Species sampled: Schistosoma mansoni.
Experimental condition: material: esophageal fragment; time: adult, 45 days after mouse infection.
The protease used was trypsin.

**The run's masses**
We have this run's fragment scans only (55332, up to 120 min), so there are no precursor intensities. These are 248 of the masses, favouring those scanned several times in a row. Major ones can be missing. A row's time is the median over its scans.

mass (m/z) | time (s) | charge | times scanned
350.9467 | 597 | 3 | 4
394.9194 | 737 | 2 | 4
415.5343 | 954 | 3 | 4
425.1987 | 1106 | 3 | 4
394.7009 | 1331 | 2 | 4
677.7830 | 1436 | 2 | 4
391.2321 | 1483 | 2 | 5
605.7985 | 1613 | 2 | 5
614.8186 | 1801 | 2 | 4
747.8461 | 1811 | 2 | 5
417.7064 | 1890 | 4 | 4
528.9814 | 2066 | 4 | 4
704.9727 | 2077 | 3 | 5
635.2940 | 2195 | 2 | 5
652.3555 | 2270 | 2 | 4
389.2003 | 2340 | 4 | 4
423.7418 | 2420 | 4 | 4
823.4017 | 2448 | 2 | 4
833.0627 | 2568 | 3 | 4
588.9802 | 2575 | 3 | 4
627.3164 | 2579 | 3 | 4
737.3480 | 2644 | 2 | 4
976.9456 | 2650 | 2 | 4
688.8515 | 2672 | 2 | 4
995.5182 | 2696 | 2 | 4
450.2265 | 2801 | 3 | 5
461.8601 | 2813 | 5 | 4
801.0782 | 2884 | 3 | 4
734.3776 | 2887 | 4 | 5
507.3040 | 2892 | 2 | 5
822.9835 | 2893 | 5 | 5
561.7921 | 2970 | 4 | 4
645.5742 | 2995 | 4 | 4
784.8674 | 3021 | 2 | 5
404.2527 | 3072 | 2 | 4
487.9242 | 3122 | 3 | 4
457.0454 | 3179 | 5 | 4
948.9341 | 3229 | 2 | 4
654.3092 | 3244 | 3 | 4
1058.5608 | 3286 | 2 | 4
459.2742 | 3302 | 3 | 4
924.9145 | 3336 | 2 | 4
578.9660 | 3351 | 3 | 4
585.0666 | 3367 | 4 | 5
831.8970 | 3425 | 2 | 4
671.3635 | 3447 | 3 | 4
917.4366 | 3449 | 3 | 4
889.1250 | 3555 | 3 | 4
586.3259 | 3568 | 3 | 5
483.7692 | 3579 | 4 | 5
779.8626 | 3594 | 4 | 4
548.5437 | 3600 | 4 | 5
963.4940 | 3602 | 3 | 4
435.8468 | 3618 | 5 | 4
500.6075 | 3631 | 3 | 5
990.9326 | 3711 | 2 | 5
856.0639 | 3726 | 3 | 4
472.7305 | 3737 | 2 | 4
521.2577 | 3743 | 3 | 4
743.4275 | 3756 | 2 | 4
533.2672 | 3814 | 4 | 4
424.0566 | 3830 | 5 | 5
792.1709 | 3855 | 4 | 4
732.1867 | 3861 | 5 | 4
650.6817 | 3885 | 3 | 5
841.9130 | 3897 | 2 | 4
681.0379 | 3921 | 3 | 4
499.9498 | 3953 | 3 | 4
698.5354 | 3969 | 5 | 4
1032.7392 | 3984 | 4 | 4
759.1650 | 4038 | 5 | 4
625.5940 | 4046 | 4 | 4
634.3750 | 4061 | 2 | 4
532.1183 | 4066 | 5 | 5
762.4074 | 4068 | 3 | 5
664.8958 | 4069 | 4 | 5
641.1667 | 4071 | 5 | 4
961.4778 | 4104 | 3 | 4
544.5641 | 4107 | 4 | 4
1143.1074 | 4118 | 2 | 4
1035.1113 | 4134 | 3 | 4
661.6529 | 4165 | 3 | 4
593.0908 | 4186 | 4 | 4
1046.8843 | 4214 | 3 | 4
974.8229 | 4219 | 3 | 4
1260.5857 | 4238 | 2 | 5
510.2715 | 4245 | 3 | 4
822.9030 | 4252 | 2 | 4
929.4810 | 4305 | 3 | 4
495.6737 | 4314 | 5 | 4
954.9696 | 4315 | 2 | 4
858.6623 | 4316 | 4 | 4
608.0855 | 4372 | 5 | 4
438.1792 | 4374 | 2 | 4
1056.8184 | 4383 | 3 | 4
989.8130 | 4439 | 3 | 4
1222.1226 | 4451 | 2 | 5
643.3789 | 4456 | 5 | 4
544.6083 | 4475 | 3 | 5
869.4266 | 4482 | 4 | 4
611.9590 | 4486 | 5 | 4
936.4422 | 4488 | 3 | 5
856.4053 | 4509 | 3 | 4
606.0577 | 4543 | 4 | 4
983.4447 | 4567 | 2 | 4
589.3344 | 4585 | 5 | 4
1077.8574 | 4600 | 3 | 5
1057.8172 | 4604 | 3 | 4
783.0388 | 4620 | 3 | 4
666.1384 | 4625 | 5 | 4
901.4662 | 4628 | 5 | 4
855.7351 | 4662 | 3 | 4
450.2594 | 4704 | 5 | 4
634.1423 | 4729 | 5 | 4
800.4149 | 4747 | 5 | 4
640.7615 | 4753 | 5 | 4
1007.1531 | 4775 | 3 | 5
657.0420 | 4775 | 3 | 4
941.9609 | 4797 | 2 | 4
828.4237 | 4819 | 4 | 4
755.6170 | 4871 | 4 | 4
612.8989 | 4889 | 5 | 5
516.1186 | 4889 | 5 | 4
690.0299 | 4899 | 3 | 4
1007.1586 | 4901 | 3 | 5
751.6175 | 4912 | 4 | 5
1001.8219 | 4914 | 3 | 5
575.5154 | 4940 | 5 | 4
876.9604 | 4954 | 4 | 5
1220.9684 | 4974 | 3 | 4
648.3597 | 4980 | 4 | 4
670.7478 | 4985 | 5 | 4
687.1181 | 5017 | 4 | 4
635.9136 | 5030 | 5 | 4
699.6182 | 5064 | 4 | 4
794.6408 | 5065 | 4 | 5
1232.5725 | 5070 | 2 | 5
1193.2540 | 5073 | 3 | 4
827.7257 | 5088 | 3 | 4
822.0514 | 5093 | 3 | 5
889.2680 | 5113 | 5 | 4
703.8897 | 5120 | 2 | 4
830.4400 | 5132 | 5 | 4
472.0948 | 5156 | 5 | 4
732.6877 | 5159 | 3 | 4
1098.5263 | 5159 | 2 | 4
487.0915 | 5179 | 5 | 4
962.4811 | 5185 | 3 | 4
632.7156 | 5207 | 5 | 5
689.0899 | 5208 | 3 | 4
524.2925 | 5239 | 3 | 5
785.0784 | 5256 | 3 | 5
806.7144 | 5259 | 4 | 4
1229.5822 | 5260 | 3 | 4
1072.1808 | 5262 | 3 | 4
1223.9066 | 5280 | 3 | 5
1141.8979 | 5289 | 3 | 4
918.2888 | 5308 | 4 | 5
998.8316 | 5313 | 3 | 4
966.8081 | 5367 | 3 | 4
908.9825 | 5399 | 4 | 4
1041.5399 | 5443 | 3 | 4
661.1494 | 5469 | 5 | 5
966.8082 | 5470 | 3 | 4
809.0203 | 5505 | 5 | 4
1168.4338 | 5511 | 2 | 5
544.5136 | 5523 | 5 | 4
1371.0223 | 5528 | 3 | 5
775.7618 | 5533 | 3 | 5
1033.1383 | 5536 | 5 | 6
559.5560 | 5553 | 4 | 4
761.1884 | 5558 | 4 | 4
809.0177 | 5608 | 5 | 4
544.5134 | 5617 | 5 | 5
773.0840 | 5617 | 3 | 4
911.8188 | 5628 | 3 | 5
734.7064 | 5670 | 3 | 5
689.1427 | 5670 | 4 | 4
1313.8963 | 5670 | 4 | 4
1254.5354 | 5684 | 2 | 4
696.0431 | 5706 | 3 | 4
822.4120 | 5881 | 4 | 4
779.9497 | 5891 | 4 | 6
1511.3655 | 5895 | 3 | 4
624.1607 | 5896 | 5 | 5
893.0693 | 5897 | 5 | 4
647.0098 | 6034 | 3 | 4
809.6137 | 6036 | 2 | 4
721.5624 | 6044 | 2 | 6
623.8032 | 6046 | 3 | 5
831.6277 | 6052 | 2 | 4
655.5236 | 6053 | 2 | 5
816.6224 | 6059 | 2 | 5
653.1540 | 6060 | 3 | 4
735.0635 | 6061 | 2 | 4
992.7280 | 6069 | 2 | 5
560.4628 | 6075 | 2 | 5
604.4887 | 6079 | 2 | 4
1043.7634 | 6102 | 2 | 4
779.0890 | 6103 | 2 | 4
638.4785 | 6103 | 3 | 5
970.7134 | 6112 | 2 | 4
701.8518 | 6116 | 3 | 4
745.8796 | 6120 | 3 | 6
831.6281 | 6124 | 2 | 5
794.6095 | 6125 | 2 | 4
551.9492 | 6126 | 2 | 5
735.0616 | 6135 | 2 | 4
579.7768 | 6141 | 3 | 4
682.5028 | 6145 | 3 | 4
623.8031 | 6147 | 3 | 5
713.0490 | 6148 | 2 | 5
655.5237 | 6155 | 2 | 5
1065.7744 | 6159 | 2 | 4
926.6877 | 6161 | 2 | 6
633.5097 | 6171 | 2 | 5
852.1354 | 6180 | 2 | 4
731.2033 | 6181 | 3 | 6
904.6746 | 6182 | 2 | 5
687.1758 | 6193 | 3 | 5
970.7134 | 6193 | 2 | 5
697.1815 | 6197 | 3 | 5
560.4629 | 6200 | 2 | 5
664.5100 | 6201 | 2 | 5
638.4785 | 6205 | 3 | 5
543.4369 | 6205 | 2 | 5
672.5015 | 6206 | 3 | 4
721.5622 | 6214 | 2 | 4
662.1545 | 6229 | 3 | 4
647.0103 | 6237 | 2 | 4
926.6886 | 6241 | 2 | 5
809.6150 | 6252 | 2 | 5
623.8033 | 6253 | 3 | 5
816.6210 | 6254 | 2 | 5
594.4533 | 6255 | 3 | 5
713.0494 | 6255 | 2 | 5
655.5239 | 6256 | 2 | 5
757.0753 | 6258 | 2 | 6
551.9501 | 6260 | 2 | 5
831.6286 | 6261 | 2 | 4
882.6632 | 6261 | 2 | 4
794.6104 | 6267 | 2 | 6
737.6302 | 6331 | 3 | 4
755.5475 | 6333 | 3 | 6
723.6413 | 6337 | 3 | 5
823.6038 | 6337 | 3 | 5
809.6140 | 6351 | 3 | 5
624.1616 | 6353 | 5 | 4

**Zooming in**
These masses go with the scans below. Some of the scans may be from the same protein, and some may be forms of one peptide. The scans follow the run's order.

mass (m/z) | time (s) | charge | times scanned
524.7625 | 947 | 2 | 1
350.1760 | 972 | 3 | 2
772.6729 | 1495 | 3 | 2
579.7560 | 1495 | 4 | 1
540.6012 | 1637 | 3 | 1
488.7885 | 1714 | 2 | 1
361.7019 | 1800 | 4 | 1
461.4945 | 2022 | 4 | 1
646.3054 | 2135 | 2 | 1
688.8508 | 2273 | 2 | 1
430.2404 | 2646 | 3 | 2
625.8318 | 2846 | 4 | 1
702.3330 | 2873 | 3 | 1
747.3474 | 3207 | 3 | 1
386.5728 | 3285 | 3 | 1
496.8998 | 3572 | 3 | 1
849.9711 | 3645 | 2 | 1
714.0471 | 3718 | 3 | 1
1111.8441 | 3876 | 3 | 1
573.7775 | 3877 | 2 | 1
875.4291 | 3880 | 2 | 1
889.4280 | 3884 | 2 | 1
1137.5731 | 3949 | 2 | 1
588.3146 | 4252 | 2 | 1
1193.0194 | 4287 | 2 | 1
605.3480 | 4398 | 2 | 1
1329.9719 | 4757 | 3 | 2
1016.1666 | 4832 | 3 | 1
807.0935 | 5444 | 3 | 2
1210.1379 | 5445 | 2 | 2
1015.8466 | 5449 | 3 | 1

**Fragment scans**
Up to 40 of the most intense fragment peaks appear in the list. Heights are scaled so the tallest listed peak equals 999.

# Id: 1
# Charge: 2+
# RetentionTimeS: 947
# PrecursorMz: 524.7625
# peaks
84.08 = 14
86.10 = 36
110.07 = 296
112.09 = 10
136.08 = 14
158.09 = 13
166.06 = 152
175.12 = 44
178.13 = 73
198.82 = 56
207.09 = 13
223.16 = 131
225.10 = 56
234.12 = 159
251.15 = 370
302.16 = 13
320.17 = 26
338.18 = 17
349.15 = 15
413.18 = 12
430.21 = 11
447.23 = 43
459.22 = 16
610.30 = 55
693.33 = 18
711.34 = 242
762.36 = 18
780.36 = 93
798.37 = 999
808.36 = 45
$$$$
What each peak is: {"y_1": 175.12, "y_4": 447.23, "y_5": 610.30, "y_6": 711.34, "y_7": 798.37, "b_2": 251.15, "b_3": 338.18, "y_1-NH3": 158.09, "y_4-NH3": 430.21, "y_6-H2O": 693.33, "y_7-H2O": 780.36, "y_8-H2O++": 459.22, "b_3-H2O": 320.17, "a_2": 223.16, "internal HS-H2O": 207.09, "internal HS": 225.10, "internal YGQ": 349.15, "imm(L/I)": 86.10, "imm(H)": 110.07, "imm(R-NH3)": 112.09, "imm(Y)": 136.08}
Top candidate: LHSTYGQSR
Confidence: firm, 99%

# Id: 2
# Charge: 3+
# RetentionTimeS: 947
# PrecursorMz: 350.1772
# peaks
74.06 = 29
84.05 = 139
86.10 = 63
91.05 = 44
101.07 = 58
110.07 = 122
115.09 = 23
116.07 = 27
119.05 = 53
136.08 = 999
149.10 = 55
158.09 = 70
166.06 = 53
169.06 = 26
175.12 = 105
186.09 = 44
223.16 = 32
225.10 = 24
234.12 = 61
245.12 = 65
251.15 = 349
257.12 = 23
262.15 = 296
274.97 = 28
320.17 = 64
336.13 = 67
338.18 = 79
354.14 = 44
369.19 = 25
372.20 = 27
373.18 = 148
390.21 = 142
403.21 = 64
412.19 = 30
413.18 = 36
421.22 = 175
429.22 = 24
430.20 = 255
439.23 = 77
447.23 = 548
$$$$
The same neutral mass as scan 1, in a different charge state and at about the same time. Recurring here: that scan's b_2, b_3, y_1 and y_4.
What each peak is: {"y_1": 175.12, "y_2": 262.15, "y_3": 390.21, "y_4": 447.23, "b_2": 251.15, "b_3": 338.18, "b_4": 439.23, "y_1-NH3": 158.09, "y_2-NH3": 245.12, "y_3-H2O": 372.20, "y_3-NH3": 373.18, "y_4-H2O": 429.22, "y_4-NH3": 430.20, "b_3-H2O": 320.17, "b_4-H2O": 421.22, "a_2": 223.16, "internal GQ": 186.09, "internal HS": 225.10, "imm(T)": 74.06, "imm(Q-NH3)": 84.05, "imm(L/I)": 86.10, "imm(Q)": 101.07, "imm(H)": 110.07, "imm(Y)": 136.08}
Top candidate: LHSTYGQSR
Confidence: firm, 99%

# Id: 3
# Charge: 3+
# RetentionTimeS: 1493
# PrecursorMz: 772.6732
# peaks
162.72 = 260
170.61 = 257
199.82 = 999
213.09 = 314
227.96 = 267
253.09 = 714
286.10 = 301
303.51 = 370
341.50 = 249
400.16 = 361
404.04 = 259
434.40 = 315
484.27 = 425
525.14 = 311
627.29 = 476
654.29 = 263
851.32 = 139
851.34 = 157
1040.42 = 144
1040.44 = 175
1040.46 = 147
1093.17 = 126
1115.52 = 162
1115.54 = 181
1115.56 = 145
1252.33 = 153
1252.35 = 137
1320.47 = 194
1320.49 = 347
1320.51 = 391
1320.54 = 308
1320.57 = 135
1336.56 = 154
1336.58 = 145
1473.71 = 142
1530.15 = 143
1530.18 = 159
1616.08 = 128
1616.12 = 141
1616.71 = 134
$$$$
What each peak is: {"y_8": 851.34, "y_12": 1320.51, "b_6": 627.29, "b_13-NH3": 1320.57}
Top candidate: AGVFHDPSGKPDEQTDDGDSNK
Confidence: tentative, 60%

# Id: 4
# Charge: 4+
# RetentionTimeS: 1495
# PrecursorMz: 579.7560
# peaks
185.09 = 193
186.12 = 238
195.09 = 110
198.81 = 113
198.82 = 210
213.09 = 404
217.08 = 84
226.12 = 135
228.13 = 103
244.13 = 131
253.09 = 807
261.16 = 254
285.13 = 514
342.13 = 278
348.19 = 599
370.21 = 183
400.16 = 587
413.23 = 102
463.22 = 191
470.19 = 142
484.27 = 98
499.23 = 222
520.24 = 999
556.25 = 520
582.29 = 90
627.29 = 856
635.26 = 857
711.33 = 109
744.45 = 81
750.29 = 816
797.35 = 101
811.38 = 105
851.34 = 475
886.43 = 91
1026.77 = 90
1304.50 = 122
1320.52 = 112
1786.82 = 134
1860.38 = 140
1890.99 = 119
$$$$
What each peak is: {"y_2": 261.16, "y_3": 348.19, "y_4": 463.22, "y_5": 520.24, "y_6": 635.26, "y_7": 750.29, "y_8": 851.34, "y_12": 1320.52, "b_3": 228.13, "b_6": 627.29, "b_8": 811.38, "y_2-NH3": 244.13, "internal PS": 185.09, "internal GK": 186.12, "internal DP": 213.09, "internal TD": 217.08, "internal HD": 253.09, "internal FH": 285.13, "internal PDE": 342.13, "internal PSGK": 370.21, "internal FHD": 400.16, "internal PDEQ": 470.19, "internal VFHD": 499.23, "internal PSGKPD": 582.29}
Top candidate: AGVFHDPSGKPDEQTDDGDSNK
Confidence: firm, 99%

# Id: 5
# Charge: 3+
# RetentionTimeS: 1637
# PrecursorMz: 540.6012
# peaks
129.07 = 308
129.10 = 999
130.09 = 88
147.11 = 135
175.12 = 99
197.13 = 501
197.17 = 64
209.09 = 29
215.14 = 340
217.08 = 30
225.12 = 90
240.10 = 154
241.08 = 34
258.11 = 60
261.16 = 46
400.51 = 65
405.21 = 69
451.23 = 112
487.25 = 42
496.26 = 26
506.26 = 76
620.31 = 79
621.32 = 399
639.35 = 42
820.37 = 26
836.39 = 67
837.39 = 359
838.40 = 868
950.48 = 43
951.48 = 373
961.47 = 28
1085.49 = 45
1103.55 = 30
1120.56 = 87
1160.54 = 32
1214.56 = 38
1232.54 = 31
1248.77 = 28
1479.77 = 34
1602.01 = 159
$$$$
What each peak is: {"y_1": 147.11, "y_2": 261.16, "y_4": 405.21, "y_5": 506.26, "y_9++": 496.26, "y_10": 1120.56, "y_1-H2O": 129.10, "y_1-NH3": 130.09, "b_2-H2O": 225.12, "a_2": 215.14}
Top candidate: EIEQETDRITGSNK
Confidence: good, 90%

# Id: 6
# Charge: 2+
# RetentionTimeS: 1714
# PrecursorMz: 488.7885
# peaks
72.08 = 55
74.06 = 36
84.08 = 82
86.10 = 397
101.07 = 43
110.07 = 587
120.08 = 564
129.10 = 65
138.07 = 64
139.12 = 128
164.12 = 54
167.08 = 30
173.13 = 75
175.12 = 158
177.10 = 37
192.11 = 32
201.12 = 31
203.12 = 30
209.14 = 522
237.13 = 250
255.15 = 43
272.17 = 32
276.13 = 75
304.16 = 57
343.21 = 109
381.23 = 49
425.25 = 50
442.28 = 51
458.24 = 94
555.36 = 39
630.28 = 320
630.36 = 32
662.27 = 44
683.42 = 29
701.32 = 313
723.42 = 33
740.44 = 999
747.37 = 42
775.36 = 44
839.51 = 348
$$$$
What each peak is: {"y_1": 175.12, "y_4": 442.28, "y_5": 555.36, "y_6": 683.42, "y_7": 740.44, "y_8": 839.51, "b_2": 237.13, "y_4-NH3": 425.25, "y_7-NH3": 723.42, "a_2": 209.14, "imm(V)": 72.08, "imm(L/I)": 86.10, "imm(Q)": 101.07, "imm(H)": 110.07}
Top candidate: HVGQLGPIR
Confidence: good, 95%

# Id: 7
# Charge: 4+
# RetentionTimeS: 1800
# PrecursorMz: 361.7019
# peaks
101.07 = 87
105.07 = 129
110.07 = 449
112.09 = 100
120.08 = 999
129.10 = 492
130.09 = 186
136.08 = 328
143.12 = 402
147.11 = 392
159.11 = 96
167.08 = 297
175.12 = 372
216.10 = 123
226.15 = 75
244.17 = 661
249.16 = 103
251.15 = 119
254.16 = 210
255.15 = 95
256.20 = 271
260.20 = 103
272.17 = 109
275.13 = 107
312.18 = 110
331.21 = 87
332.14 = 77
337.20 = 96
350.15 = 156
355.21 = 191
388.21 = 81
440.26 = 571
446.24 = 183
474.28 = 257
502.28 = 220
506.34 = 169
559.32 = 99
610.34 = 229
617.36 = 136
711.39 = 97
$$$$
What each peak is: {"y_1": 147.11, "y_2": 244.17, "b_2": 254.16, "b_3": 355.21, "b_4": 502.28, "y_1-H2O": 129.10, "y_1-NH3": 130.09, "y_2-H2O": 226.15, "b_3-H2O": 337.20, "a_4": 474.28, "internal HPD": 350.15, "internal LHH": 388.21, "imm(H)": 110.07, "imm(R-NH3)": 112.09, "imm(F)": 120.08}
Top candidate: RPTFVLHHPDPK
Confidence: good, 90%

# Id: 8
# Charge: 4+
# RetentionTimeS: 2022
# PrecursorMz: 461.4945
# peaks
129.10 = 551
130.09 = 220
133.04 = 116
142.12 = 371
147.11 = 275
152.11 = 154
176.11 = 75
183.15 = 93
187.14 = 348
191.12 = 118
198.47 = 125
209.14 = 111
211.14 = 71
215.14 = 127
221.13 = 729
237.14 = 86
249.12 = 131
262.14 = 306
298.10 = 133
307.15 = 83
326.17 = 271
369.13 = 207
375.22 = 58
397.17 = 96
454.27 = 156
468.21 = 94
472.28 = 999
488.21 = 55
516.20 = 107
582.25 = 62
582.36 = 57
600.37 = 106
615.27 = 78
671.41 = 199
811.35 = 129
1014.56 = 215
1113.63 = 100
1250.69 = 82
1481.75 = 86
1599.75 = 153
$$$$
What each peak is: {"y_1": 147.11, "y_2": 262.14, "y_3": 375.22, "y_4": 472.28, "y_5": 600.37, "y_6": 671.41, "y_9": 1014.56, "y_10": 1113.63, "y_11": 1250.69, "y_13": 1481.75, "b_2": 215.14, "y_1-H2O": 129.10, "y_1-NH3": 130.09, "y_4-H2O": 454.27, "y_5-H2O": 582.36, "a_2": 187.14, "internal PL-CO": 183.15, "internal HV-CO": 209.14, "internal PL": 211.14, "internal TF-CO": 221.13, "internal HV": 237.14, "internal TF": 249.12, "internal C[+57.0215]H": 298.10, "internal PLD": 326.17, "internal AC[+57.0215]H": 369.13, "internal C[+57.0215]HV": 397.17, "internal AC[+57.0215]HV": 468.21, "internal FAC[+57.0215]H": 516.20, "imm(C(cam))": 133.04}
Top candidate: LTFAC[+57.0215]HVNTQAKPLDK
Confidence: firm, 99%

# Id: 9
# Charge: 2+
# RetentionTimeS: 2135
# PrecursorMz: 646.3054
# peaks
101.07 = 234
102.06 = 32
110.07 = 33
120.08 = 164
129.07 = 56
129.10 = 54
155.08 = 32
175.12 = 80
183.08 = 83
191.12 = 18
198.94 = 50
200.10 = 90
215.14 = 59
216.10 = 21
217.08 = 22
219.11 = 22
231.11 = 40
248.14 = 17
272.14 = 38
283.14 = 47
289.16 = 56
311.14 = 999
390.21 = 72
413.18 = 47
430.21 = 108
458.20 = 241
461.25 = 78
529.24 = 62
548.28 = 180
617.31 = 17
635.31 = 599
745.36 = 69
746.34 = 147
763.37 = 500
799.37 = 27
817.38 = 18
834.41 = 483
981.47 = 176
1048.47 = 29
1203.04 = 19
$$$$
What each peak is: {"y_1": 175.12, "y_2": 289.16, "y_3": 390.21, "y_4": 461.25, "y_5": 548.28, "y_6": 635.31, "y_7": 763.37, "y_8": 834.41, "y_9": 981.47, "b_2": 183.08, "b_3": 311.14, "b_4": 458.20, "b_5": 529.24, "y_2-NH3": 272.14, "y_7-H2O": 745.36, "y_7-NH3": 746.34, "y_8-NH3": 817.38, "a_2": 155.08, "a_3": 283.14, "a_4": 430.21, "internal FA-CO": 191.12, "internal AQ": 200.10, "internal QS": 216.10, "internal FA": 219.11, "imm(Q)": 101.07, "imm(F)": 120.08}
Top candidate: [-17.0265]-QAQFAQSSATNR
Confidence: firm, 99%

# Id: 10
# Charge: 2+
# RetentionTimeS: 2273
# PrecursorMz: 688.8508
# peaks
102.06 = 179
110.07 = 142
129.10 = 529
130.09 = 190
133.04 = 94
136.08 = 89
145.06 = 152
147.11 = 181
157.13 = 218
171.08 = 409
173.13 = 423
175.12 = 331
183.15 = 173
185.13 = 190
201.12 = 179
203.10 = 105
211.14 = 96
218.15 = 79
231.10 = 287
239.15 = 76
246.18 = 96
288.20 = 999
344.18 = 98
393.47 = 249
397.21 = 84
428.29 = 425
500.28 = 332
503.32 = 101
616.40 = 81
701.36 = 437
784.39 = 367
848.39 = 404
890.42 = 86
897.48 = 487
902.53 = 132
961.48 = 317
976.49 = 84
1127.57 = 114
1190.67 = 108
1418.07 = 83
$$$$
What each peak is: {"y_1": 175.12, "y_2": 288.20, "y_4": 500.28, "y_6": 701.36, "y_7": 848.39, "y_8": 961.48, "b_2": 185.13, "y_7-CH4SO": 784.39, "y_8-CH4SO": 897.48, "y_10-CH4SO": 1127.57, "b_4-H2O": 397.21, "a_2": 157.13, "internal TEL": 344.18, "imm(E)": 102.06}
Top candidate: IATELM[+15.9949]SNPDLR at M+1
Confidence: good, 90%

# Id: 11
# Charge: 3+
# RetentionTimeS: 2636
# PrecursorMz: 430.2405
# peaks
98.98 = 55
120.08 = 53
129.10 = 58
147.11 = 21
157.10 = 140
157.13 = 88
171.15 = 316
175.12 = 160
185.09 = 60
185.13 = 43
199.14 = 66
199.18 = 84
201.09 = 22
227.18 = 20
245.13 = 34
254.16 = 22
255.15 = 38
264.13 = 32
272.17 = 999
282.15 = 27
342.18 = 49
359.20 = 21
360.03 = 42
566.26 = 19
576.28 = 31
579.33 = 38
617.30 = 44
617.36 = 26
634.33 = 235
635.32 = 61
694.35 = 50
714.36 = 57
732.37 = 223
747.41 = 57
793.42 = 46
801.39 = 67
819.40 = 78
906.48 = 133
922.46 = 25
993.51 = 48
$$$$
What each peak is: {"y_1": 175.12, "y_2": 272.17, "y_7": 906.48, "b_2": 199.14, "y_2-H2O": 254.16, "y_2-NH3": 255.15, "a_2": 171.15, "internal SP-CO": 157.10, "internal SP": 185.09, "internal PF": 245.13, "internal SPP-H2O": 264.13, "internal SPP": 282.15, "internal PPF": 342.18, "internal PFFKD": 635.32, "internal PPFFKD": 732.37, "imm(F)": 120.08}
Top candidate: VVSPPFFKDPR
Confidence: good, 90%

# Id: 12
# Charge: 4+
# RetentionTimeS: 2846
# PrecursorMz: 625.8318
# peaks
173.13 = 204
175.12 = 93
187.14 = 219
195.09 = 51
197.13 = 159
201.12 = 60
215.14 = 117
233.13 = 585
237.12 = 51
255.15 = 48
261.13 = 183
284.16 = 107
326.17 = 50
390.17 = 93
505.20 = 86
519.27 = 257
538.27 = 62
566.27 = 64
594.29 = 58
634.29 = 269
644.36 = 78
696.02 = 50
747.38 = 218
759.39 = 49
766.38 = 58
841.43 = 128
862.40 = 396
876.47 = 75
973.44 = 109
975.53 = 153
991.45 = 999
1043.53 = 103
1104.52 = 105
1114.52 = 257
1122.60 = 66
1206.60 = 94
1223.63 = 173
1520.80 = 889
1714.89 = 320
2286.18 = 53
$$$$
What each peak is: {"y_1": 175.12, "y_8": 841.43, "y_11": 1223.63, "y_14": 1520.80, "y_16": 1714.89, "y_20++": 1043.53, "y_20+++": 696.02, "y_22": 2286.18, "b_2": 215.14, "y_2-NH3": 255.15, "y_11-NH3": 1206.60, "b_2-H2O": 197.13, "b_3-H2O": 284.16, "a_2": 187.14}
Top candidate: LTSLSGNLGHPSIPERPGNIGMPR
Confidence: good, 90%

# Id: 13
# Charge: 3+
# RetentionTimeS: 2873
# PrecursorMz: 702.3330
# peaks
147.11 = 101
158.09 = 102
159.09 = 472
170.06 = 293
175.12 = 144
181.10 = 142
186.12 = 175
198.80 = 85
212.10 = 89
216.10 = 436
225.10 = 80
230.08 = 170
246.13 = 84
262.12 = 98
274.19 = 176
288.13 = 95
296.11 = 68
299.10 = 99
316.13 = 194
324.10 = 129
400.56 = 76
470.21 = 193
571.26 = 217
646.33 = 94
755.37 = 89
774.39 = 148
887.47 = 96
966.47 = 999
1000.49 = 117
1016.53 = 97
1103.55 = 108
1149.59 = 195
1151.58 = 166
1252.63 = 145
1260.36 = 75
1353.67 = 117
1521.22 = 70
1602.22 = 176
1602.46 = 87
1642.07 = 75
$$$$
What each peak is: {"y_1": 147.11, "y_3": 470.21, "y_4": 571.26, "y_6": 755.37, "y_8": 966.47, "y_10": 1151.58, "y_11": 1252.63, "y_12": 1353.67, "b_2": 316.13, "a_2": 288.13, "internal GK": 186.12, "internal PN": 212.10, "internal YC[+57.0215]-CO": 296.11, "internal YC[+57.0215]": 324.10, "imm(W)": 159.09}
Top candidate: WEYC[+57.0215]LTTGKPNAITC[+57.0215]YK
Confidence: firm, 99%

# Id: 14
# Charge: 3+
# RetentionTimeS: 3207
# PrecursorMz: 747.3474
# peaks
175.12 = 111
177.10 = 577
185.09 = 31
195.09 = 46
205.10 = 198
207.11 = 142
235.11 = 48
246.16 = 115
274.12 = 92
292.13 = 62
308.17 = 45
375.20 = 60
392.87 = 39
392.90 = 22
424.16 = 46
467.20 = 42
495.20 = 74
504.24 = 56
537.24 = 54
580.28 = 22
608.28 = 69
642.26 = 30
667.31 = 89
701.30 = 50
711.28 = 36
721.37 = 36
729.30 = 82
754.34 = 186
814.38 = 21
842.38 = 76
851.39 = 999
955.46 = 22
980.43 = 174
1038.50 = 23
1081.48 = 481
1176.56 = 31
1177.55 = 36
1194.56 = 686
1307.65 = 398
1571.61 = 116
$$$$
What each peak is: {"y_1": 175.12, "y_2": 246.16, "y_3": 375.20, "y_4": 504.24, "y_5": 667.31, "y_6": 754.34, "y_7": 851.39, "y_8": 980.43, "y_9": 1081.48, "y_10": 1194.56, "y_11": 1307.65, "b_2": 205.10, "b_3": 292.13, "b_9++": 467.20, "b_11++": 580.28, "y_10-H2O": 1176.56, "y_10-NH3": 1177.55, "b_3-H2O": 274.12, "a_2": 177.10, "internal PS": 185.09, "internal GH": 195.09, "internal FS-CO": 207.11, "internal FS": 235.11, "internal GHI": 308.17, "internal NDGH": 424.16}
Top candidate: GFSFANDGHILTEPSYEEAR
Confidence: firm, 99%

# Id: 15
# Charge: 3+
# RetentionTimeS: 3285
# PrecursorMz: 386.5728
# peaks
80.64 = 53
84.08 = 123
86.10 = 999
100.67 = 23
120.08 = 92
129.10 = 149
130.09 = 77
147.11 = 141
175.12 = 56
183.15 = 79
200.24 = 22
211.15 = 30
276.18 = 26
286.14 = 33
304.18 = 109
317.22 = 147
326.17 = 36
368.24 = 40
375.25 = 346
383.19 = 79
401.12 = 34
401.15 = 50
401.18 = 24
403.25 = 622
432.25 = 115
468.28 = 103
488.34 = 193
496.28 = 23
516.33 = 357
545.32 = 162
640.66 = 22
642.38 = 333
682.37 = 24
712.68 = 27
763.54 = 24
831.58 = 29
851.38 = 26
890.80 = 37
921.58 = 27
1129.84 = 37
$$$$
What each peak is: {"y_1": 147.11, "y_3": 317.22, "y_4": 432.25, "y_5": 545.32, "y_6": 642.38, "b_2": 304.18, "b_3": 403.25, "b_4": 516.33, "y_1-H2O": 129.10, "y_1-NH3": 130.09, "a_2": 276.18, "a_3": 375.25, "a_4": 488.34, "internal LP-CO": 183.15, "internal LP": 211.15, "internal LDG": 286.14, "internal PLD": 326.17, "internal PLDG": 383.19, "internal PLDGL": 496.28, "imm(K-NH3)": 84.08, "imm(L/I)": 86.10, "imm(F)": 120.08}
Top candidate: RFVLPLDGLK
Confidence: firm, 99%

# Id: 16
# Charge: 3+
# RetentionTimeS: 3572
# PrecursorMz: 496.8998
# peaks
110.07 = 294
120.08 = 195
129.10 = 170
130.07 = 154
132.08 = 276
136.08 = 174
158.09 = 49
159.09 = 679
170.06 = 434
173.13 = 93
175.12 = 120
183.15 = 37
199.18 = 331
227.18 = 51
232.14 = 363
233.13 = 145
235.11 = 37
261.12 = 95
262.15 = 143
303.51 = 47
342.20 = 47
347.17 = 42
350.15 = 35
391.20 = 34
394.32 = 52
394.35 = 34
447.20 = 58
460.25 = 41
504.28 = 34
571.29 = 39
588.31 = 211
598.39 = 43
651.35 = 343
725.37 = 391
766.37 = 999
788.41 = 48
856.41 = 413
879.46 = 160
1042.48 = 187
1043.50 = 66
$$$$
What each peak is: {"y_1": 175.12, "y_2": 232.14, "y_3": 347.17, "y_4": 460.25, "y_5": 588.31, "y_6": 725.37, "y_7": 856.41, "y_8": 1042.48, "b_3": 447.20, "y_1-NH3": 158.09, "y_5-NH3": 571.29, "internal PY-CO": 233.13, "internal PY": 261.12, "internal YW": 350.15, "imm(H)": 110.07, "imm(Y)": 136.08, "imm(W)": 159.09}
Top candidate: WPYWMHQLDGR
Confidence: firm, 99%

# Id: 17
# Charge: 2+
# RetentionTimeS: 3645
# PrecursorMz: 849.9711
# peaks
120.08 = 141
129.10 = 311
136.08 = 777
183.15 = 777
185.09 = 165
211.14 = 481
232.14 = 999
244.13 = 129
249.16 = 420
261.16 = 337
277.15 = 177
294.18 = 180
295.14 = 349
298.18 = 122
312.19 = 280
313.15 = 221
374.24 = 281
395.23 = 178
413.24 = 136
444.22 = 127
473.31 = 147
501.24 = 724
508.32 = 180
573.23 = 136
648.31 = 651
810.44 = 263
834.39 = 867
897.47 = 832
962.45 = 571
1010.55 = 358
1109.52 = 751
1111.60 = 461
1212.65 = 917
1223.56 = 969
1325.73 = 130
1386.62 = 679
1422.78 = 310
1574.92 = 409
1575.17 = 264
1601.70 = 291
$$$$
What each peak is: {"y_2": 261.16, "y_3": 374.24, "y_4": 473.31, "y_7": 810.44, "y_8": 897.47, "y_9": 1010.55, "y_10": 1111.60, "y_11": 1212.65, "y_12": 1325.73, "y_13": 1422.78, "b_2": 277.15, "y_1-H2O": 129.10, "y_2-NH3": 244.13, "a_2": 249.16, "internal PLT-H2O": 294.18, "internal PLT": 312.19, "internal PLTT": 413.24, "imm(Y)": 136.08}
Top candidate: LYPLTTLSSSYVINK
Confidence: firm, 99%

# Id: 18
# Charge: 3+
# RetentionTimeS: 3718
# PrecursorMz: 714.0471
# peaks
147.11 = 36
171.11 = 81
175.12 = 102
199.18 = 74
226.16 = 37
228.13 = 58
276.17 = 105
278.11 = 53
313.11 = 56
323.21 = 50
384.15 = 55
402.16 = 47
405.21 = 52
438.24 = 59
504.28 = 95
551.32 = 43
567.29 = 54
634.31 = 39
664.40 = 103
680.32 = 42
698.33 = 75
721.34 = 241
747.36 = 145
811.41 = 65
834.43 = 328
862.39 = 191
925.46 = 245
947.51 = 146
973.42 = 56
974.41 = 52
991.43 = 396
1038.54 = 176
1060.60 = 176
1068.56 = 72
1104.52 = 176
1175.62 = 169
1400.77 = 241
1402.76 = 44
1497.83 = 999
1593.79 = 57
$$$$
What each peak is: {"y_1": 175.12, "y_4": 634.31, "y_5": 721.34, "y_6": 834.43, "y_7": 947.51, "y_8": 1060.60, "y_9": 1175.62, "y_11": 1400.77, "y_12": 1497.83, "b_2": 171.11, "b_3": 228.13, "b_14-NH3": 1402.76, "internal PK": 226.16, "internal PPK": 323.21, "internal PPKD": 438.24, "internal PPKDL": 551.32, "internal PPKDLI": 664.40}
Top candidate: IGGSEAQPPKDLILSC[+57.0215]WIR
Confidence: firm, 99%
Likely interfering peptide: SLHQTMLNLLEDNEVETR, charge 3, m/z 714.68; its peaks: y_2 276.17, y_3 405.21, y_4 504.28, b_5 567.29, b_6 698.33, y_6 747.36, b_7 811.41, y_7 862.39, b_8 925.46, y_8 991.43, b_9 1038.54, y_9 1104.52

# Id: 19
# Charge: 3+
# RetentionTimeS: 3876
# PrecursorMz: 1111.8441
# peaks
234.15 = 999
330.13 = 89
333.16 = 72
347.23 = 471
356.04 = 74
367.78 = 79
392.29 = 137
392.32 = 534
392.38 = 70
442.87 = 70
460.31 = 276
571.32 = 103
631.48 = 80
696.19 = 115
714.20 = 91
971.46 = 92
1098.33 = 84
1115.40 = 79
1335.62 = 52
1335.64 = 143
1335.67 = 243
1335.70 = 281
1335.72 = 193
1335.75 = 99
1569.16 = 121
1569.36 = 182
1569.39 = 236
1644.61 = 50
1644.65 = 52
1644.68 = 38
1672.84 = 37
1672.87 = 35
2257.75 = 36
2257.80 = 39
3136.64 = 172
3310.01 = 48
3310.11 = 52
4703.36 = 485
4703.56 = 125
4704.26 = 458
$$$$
What each peak is: -
Top candidate: unknown

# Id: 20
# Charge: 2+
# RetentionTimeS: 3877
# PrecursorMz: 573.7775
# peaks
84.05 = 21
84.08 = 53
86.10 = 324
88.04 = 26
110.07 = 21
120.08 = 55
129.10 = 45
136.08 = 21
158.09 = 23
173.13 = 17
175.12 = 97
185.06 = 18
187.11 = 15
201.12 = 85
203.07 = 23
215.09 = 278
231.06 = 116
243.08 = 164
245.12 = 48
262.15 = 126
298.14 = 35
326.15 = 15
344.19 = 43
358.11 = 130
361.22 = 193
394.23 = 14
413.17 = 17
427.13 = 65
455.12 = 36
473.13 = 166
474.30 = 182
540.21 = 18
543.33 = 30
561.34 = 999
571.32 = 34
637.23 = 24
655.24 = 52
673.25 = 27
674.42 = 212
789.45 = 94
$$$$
What each peak is: {"y_1": 175.12, "y_2": 262.15, "y_3": 361.22, "y_4": 474.30, "y_5": 561.34, "y_6": 674.42, "y_7": 789.45, "b_2": 243.08, "b_3": 358.11, "b_4": 473.13, "b_6": 673.25, "y_1-NH3": 158.09, "y_2-NH3": 245.12, "y_3-NH3": 344.19, "y_5-H2O": 543.33, "b_4-H2O": 455.12, "b_6-H2O": 655.24, "a_2": 215.09, "internal IS-CO": 173.13, "internal VS": 187.11, "internal IS": 201.12, "internal DD-CO": 203.07, "internal DD": 231.06, "imm(L/I)": 86.10, "imm(D)": 88.04}
Top candidate: C[+39.9949]VDDISIVSR
Confidence: fair, 75%

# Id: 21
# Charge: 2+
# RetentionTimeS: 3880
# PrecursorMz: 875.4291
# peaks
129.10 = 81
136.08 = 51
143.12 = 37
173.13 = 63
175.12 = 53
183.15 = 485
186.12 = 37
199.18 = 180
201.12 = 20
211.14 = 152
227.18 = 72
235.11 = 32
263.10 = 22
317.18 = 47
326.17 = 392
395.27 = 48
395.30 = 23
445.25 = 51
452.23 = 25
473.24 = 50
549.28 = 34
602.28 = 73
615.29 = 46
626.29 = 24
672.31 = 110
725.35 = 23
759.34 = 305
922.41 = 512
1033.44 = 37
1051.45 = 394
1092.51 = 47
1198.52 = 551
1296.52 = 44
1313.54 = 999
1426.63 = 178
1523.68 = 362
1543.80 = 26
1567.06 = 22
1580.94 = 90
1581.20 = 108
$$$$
What each peak is: {"y_1": 175.12, "y_3": 452.23, "y_4": 615.29, "y_5": 672.31, "y_6": 759.34, "y_7": 922.41, "y_8": 1051.45, "y_9": 1198.52, "y_10": 1313.54, "y_11": 1426.63, "y_12": 1523.68, "b_2": 227.18, "y_8-H2O": 1033.44, "y_10-NH3": 1296.52, "a_2": 199.18, "internal LP-CO": 183.15, "internal LP": 211.14, "internal DF-CO": 235.11, "internal DF": 263.10, "internal PID": 326.17, "internal PIDF": 473.24, "internal PIDFE": 602.28, "imm(Y)": 136.08}
Top candidate: ILPIDFEYSGYNYR
Confidence: firm, 99%

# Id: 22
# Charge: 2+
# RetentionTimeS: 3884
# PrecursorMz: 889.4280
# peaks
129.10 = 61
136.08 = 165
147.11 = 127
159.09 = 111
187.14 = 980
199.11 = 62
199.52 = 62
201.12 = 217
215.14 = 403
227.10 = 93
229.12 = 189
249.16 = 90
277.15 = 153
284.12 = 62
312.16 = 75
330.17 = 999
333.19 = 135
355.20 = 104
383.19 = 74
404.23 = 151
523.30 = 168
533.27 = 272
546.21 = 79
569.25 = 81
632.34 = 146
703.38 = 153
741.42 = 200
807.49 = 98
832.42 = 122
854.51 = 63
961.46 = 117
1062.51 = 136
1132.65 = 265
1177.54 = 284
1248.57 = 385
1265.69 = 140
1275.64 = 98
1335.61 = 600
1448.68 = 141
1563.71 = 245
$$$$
What each peak is: {"y_1": 147.11, "y_2": 333.19, "y_3": 404.23, "y_4": 533.27, "y_5": 632.34, "y_6": 703.38, "y_7": 832.42, "y_8": 961.46, "y_9": 1062.51, "y_10": 1177.54, "y_11": 1248.57, "y_12": 1335.61, "y_13": 1448.68, "y_14": 1563.71, "b_2": 215.14, "b_3": 330.17, "y_1-H2O": 129.10, "b_3-H2O": 312.16, "a_2": 187.14, "internal LS": 201.12, "internal LD": 229.12, "imm(W)": 159.09}
Top candidate: TLDLSADTEEAVEAWK
Confidence: firm, 99%

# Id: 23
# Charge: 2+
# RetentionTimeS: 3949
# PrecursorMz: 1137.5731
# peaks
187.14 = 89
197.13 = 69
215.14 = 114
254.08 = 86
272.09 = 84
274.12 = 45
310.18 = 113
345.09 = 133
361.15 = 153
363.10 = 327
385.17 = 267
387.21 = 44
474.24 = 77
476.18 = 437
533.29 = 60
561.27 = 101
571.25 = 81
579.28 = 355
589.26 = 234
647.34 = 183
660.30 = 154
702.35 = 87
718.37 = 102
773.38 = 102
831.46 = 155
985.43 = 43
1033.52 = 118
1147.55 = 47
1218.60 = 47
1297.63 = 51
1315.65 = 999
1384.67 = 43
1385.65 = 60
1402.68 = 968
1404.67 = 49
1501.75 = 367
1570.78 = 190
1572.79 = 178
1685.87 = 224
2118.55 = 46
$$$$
What each peak is: {"y_5": 533.29, "y_6": 647.34, "y_7": 718.37, "y_8": 831.46, "y_10": 1033.52, "y_11": 1147.55, "y_12": 1218.60, "y_13": 1315.65, "y_14": 1402.68, "y_15": 1501.75, "y_16": 1572.79, "y_17": 1685.87, "b_3": 363.10, "b_4": 476.18, "b_5": 589.26, "b_6": 702.35, "b_7": 773.38, "y_13-H2O": 1297.63, "y_14-H2O": 1384.67, "y_14-NH3": 1385.65, "b_3-H2O": 345.09, "b_5-H2O": 571.25, "a_5": 561.27, "internal C[+57.0215]L": 274.12, "internal SC[+57.0215]L": 361.15, "internal C[+57.0215]LI": 387.21, "internal SC[+57.0215]LI": 474.24}
Top candidate: DSC[+57.0215]LILAVSPANSDLANSDALK
Confidence: firm, 99%

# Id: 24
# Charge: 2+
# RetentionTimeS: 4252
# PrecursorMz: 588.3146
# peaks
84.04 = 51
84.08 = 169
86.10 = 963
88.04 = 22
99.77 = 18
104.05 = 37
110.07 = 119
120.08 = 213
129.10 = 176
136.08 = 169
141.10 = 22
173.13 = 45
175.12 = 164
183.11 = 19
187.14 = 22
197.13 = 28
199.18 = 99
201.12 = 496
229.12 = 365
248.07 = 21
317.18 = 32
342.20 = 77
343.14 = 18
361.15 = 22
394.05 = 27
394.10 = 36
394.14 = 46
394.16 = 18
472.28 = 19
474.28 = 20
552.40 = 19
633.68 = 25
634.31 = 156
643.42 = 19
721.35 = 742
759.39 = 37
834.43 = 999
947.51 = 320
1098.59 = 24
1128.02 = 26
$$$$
Against scan 18, the neutral mass is about 964.50 Da lighter. Recurring here: scan 18's y_1, y_4, y_5, y_6 and y_7.
What each peak is: {"y_1": 175.12, "y_3": 474.28, "y_4": 634.31, "y_5": 721.35, "y_6": 834.43, "y_7": 947.51, "b_2": 229.12, "b_3": 342.20, "a_1": 88.04, "a_2": 201.12, "internal SC[+57.0215]": 248.07, "internal LSC[+57.0215]-H2O": 343.14, "internal LSC[+57.0215]": 361.15, "imm(L/I)": 86.10}
Top candidate: DLILSC[+57.0215]WIR
Confidence: firm, 99%

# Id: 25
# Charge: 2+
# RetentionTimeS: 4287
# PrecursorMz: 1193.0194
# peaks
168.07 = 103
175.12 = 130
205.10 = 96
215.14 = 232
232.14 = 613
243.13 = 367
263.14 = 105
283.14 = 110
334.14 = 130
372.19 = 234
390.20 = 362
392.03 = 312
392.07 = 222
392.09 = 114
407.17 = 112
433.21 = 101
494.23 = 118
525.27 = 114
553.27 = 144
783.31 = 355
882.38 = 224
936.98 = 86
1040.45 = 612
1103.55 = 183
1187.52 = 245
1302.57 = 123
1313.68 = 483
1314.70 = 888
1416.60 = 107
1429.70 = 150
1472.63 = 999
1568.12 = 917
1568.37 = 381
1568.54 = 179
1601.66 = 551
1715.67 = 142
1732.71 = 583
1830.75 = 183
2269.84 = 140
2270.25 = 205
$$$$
What each peak is: {"y_1": 175.12, "y_2": 232.14, "y_4": 494.23, "y_6": 783.31, "y_7": 882.38, "y_9": 1040.45, "y_10": 1187.52, "y_13": 1472.63, "y_14": 1601.66, "y_15": 1732.71, "b_2": 243.13, "b_3": 390.20, "b_4": 553.27, "y_15-NH3": 1715.67, "b_3-H2O": 372.19, "a_2": 215.14, "a_4": 525.27, "internal FG": 205.10, "internal YV": 263.14}
Top candidate: ELFYVMEGNNFGTVC[+57.0215]EFDGR at M+1
Confidence: firm, 99%

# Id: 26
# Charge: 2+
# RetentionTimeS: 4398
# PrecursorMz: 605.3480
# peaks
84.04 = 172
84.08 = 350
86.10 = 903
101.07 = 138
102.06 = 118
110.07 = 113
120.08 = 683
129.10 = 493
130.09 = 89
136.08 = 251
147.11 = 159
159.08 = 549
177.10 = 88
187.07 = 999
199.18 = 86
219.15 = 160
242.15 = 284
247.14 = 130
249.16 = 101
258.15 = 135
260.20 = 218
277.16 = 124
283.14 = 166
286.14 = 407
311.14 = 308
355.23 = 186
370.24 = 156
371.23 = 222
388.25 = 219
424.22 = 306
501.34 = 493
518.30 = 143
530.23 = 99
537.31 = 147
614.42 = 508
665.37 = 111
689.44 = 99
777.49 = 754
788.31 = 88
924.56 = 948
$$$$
What each peak is: {"y_1": 147.11, "y_2": 260.20, "y_3": 388.25, "y_4": 501.34, "y_5": 614.42, "y_6": 777.49, "y_7": 924.56, "b_2": 187.07, "b_3": 286.14, "y_1-H2O": 129.10, "y_1-NH3": 130.09, "y_3-H2O": 370.24, "y_3-NH3": 371.23, "a_2": 159.08, "a_3": 258.15, "internal VF-CO": 219.15, "internal LQ": 242.15, "internal VF": 247.14, "internal YI-CO": 249.16, "internal YI": 277.16, "internal FY-CO": 283.14, "internal FY": 311.14, "internal ILQ": 355.23, "internal FYI": 424.22, "internal YILQ": 518.30, "internal FYIL": 537.31, "imm(Q-NH3)": 84.04, "imm(K-NH3)": 84.08, "imm(L/I)": 86.10, "imm(Q)": 101.07, "imm(F)": 120.08, "imm(Y)": 136.08}
Top candidate: DAVFYILQLK
Confidence: firm, 99%

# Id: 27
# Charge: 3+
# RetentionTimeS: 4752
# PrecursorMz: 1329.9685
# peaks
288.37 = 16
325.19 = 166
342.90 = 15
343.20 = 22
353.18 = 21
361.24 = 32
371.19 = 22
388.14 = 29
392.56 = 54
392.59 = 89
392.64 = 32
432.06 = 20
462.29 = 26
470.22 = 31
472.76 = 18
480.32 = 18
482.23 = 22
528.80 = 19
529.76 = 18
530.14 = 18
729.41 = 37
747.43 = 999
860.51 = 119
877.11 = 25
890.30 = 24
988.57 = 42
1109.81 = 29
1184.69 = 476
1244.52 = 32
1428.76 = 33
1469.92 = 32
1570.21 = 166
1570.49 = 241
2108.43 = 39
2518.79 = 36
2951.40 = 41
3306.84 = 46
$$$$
What each peak is: {"y_3": 361.24, "y_4": 462.29, "y_7": 747.43, "y_8": 860.51, "y_9": 988.57, "y_11": 1184.69, "y_13": 1428.76, "b_4": 371.19, "b_11": 1244.52, "y_7-H2O": 729.41, "b_4-H2O": 353.18, "b_5-H2O": 482.23, "a_4": 343.20, "internal PVQ": 325.19, "internal EEE": 388.14}
Top candidate: EAGIEEEEEEVIEKEIMNLDTEDEPVQIPSTTTLK
Confidence: good, 90%

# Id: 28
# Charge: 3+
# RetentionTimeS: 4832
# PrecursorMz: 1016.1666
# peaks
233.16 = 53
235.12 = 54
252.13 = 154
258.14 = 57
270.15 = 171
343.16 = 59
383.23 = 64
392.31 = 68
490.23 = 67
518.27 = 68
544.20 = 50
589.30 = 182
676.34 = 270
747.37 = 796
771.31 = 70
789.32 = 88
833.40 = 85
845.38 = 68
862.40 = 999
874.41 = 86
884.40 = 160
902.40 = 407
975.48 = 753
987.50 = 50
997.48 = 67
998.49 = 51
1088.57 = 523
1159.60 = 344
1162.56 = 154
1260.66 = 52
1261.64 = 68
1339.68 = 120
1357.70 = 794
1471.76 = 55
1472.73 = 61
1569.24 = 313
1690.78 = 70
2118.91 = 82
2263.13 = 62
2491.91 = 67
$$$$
What each peak is: {"y_4": 518.27, "y_5": 589.30, "y_6": 676.34, "y_7": 747.37, "y_8": 862.40, "y_9": 975.48, "y_10": 1088.57, "y_11": 1159.60, "y_12": 1260.66, "y_13": 1357.70, "y_14": 1471.76, "b_8": 789.32, "b_9": 902.40, "b_11": 1162.56, "y_8-NH3": 845.38, "y_13-H2O": 1339.68, "b_8-H2O": 771.31, "b_9-H2O": 884.40, "b_10-H2O": 997.48, "a_3": 258.14, "a_9": 874.41, "internal PTA-H2O": 252.13, "internal PTA": 270.15, "internal LND": 343.16, "internal PTAL": 383.23, "internal FLND": 490.23}
Top candidate: IN[+0.9840]GASEESLIFLNDANPTALLDASANTQR
Confidence: good, 90%

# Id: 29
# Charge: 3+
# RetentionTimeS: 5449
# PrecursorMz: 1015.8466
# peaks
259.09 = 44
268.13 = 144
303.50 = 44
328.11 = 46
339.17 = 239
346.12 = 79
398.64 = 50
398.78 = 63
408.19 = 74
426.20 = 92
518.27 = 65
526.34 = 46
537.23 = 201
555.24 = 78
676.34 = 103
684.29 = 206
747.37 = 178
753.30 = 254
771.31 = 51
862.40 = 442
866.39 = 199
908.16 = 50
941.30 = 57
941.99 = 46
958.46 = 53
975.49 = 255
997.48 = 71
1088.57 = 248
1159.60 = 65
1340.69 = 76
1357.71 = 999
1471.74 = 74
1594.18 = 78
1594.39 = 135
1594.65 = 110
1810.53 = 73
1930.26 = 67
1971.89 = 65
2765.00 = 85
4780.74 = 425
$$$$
Compared with scan 28, the neutral mass is about 0.96 Da lighter. The peaks in common include that scan's y_6, y_7, y_8, y_9, y_10, y_11, y_13 and y_14.
What each peak is: {"y_4": 518.27, "y_6": 676.34, "y_7": 747.37, "y_8": 862.40, "y_9": 975.49, "y_10": 1088.57, "y_11": 1159.60, "y_13": 1357.71, "y_14": 1471.74, "y_9-NH3": 958.46, "y_13-NH3": 1340.69, "b_3-NH3": 268.13, "b_4-NH3": 339.17, "b_5-NH3": 426.20, "b_6-NH3": 555.24, "b_7-NH3": 684.29, "b_8-NH3": 771.31, "b_10-NH3": 997.48, "internal EE": 259.09, "internal SEE-H2O": 328.11, "internal SEE": 346.12}
Top candidate: INGASEESLIFLNDANPTALLDASANTQR
Confidence: good, 85%

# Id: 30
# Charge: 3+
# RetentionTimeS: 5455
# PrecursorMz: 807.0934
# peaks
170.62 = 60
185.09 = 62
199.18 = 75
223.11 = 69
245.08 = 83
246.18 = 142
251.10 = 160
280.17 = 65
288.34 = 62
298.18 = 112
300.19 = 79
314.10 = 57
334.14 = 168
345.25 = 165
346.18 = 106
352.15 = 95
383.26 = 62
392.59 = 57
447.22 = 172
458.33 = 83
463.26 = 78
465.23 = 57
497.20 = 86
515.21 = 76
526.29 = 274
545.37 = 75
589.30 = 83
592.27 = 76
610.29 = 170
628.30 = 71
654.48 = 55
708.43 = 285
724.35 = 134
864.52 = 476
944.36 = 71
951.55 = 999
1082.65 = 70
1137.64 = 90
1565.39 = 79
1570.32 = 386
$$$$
What each peak is: {"y_2": 246.18, "y_3": 345.25, "y_4": 458.33, "y_5": 545.37, "y_6": 708.43, "y_8": 864.52, "y_9": 951.55, "y_11": 1137.64, "b_2": 251.10, "b_4": 515.21, "b_5": 628.30, "b_4-H2O": 497.20, "b_5-H2O": 610.29, "a_2": 223.11, "internal PS": 185.09, "internal DE": 245.08, "internal LPS-H2O": 280.17, "internal LPS": 298.18, "internal SLV": 300.19, "internal SYT-H2O": 334.14, "internal SYT": 352.15, "internal VYSL": 463.26, "internal SYTL": 465.23, "internal PSLID": 526.29}
Top candidate: YSYTLPSLIDESVSGVYSLVVK
Confidence: good, 95%

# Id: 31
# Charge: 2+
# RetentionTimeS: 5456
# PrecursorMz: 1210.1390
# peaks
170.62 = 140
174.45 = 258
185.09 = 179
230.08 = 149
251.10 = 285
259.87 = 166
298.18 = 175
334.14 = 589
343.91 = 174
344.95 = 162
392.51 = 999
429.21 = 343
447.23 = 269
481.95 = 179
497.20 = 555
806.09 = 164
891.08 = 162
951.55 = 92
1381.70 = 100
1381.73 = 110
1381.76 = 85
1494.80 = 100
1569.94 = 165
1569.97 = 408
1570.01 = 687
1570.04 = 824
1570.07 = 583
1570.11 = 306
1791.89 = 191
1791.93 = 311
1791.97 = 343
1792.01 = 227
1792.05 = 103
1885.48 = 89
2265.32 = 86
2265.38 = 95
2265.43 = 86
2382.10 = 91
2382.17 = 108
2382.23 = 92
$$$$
What each peak is: {"y_9": 951.55, "y_13": 1381.73, "y_14": 1494.80, "y_17": 1791.97, "b_2": 251.10, "b_4-H2O": 497.20}
Top candidate: YSYTLPSLIDESVSGVYSLVVK
Confidence: tentative, 60%

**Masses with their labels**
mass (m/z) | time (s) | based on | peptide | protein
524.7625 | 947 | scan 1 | LHSTYGQSR | Bravo_FIGEY domain-containing protein (A0A5K4ELB7)
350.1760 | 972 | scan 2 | LHSTYGQSR | Bravo_FIGEY domain-containing protein (A0A5K4ELB7)
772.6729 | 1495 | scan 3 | AGVFHDPSGKPDEQTDDGDSNK (uncertain) | dynamin GTPase (A0A3Q0KLH5), if the peptide is right
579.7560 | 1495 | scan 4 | AGVFHDPSGKPDEQTDDGDSNK | dynamin GTPase (A0A3Q0KLH5)
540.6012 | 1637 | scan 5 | EIEQETDRITGSNK | dynamin GTPase (A0A3Q0KLH5)
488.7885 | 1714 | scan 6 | HVGQLGPIR | Bravo_FIGEY domain-containing protein (A0A5K4ELB7)
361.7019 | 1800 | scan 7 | RPTFVLHHPDPK | dynamin GTPase (A0A3Q0KLH5)
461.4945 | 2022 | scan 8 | LTFAC[+57.0215]HVNTQAKPLDK | Bravo_FIGEY domain-containing protein (A0A5K4ELB7)
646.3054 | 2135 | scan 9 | [-17.0265]-QAQFAQSSATNR | Bravo_FIGEY domain-containing protein (A0A5K4ELB7)
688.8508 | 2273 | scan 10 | IATELM[+15.9949]SNPDLR at M+1 | Aspartate aminotransferase (A0A3Q0KGY5)
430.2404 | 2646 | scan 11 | VVSPPFFKDPR | Bravo_FIGEY domain-containing protein (A0A5K4ELB7)
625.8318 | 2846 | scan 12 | LTSLSGNLGHPSIPERPGNIGMPR | dynamin GTPase (A0A3Q0KLH5)
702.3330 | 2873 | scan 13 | WEYC[+57.0215]LTTGKPNAITC[+57.0215]YK | Bravo_FIGEY domain-containing protein (A0A5K4ELB7)
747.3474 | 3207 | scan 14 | GFSFANDGHILTEPSYEEAR | Choline/ethanolamine kinase (A0A5K4F018)
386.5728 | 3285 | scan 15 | RFVLPLDGLK | dynamin GTPase (A0A3Q0KLH5)
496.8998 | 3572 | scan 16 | WPYWMHQLDGR | Bravo_FIGEY domain-containing protein (A0A5K4ELB7)
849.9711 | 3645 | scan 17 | LYPLTTLSSSYVINK | Bravo_FIGEY domain-containing protein (A0A5K4ELB7)
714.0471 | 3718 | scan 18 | IGGSEAQPPKDLILSC[+57.0215]WIR | Bravo_FIGEY domain-containing protein (A0A5K4ELB7)
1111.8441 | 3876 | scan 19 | unknown | -
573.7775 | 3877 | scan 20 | C[+39.9949]VDDISIVSR (uncertain) | Bravo_FIGEY domain-containing protein (A0A5K4ELB7), if the peptide is right
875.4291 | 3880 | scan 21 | ILPIDFEYSGYNYR | Choline/ethanolamine kinase (A0A5K4F018)
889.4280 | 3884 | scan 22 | TLDLSADTEEAVEAWK | dynamin GTPase (A0A3Q0KLH5)
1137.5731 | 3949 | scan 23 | DSC[+57.0215]LILAVSPANSDLANSDALK | dynamin GTPase (A0A3Q0KLH5)
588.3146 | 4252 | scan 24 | DLILSC[+57.0215]WIR | Bravo_FIGEY domain-containing protein (A0A5K4ELB7)
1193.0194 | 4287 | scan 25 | ELFYVMEGNNFGTVC[+57.0215]EFDGR at M+1 | Bravo_FIGEY domain-containing protein (A0A5K4ELB7)
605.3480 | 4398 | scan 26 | DAVFYILQLK | Bravo_FIGEY domain-containing protein (A0A5K4ELB7)
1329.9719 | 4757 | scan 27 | EAGIEEEEEEVIEKEIMNLDTEDEPVQIPSTTTLK | Bravo_FIGEY domain-containing protein (A0A5K4ELB7)
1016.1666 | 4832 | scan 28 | IN[+0.9840]GASEESLIFLNDANPTALLDASANTQR | Bravo_FIGEY domain-containing protein (A0A5K4ELB7)
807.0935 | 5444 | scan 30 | YSYTLPSLIDESVSGVYSLVVK | Bravo_FIGEY domain-containing protein (A0A5K4ELB7)
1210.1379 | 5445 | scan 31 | YSYTLPSLIDESVSGVYSLVVK (uncertain) | Bravo_FIGEY domain-containing protein (A0A5K4ELB7), if the peptide is right
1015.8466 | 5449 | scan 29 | INGASEESLIFLNDANPTALLDASANTQR | Bravo_FIGEY domain-containing protein (A0A5K4ELB7)

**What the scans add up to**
- Scans 1, 2, 6, 8, 9, 11, 13, 16, 17, 18, 24, 25, 26, 27, 28, 29 and 30: 15 peptides of Bravo_FIGEY domain-containing protein (A0A5K4ELB7). These scans cover residues 26-54, 69-84, 167-176, 208-218, 224-240, 277-285, 316-330, 369-390, 407-417, 421-440, 512-520, 632-666, 673-691 and 716-727 of its 940 residues. Scans 20 and 31 may belong here too.
- Scans 4, 5, 7, 12, 15, 22 and 23: 7 peptides of dynamin GTPase (A0A3Q0KLH5). These scans cover residues 102-115, 169-190, 559-568, 580-591, 600-615, 621-642 and 918-941 of its 948 residues. Scan 3 may belong here too.
- Scans 14 and 21: 2 peptides of Choline/ethanolamine kinase (A0A5K4F018). These scans cover residues 211-230 and 285-298 of its 464 residues.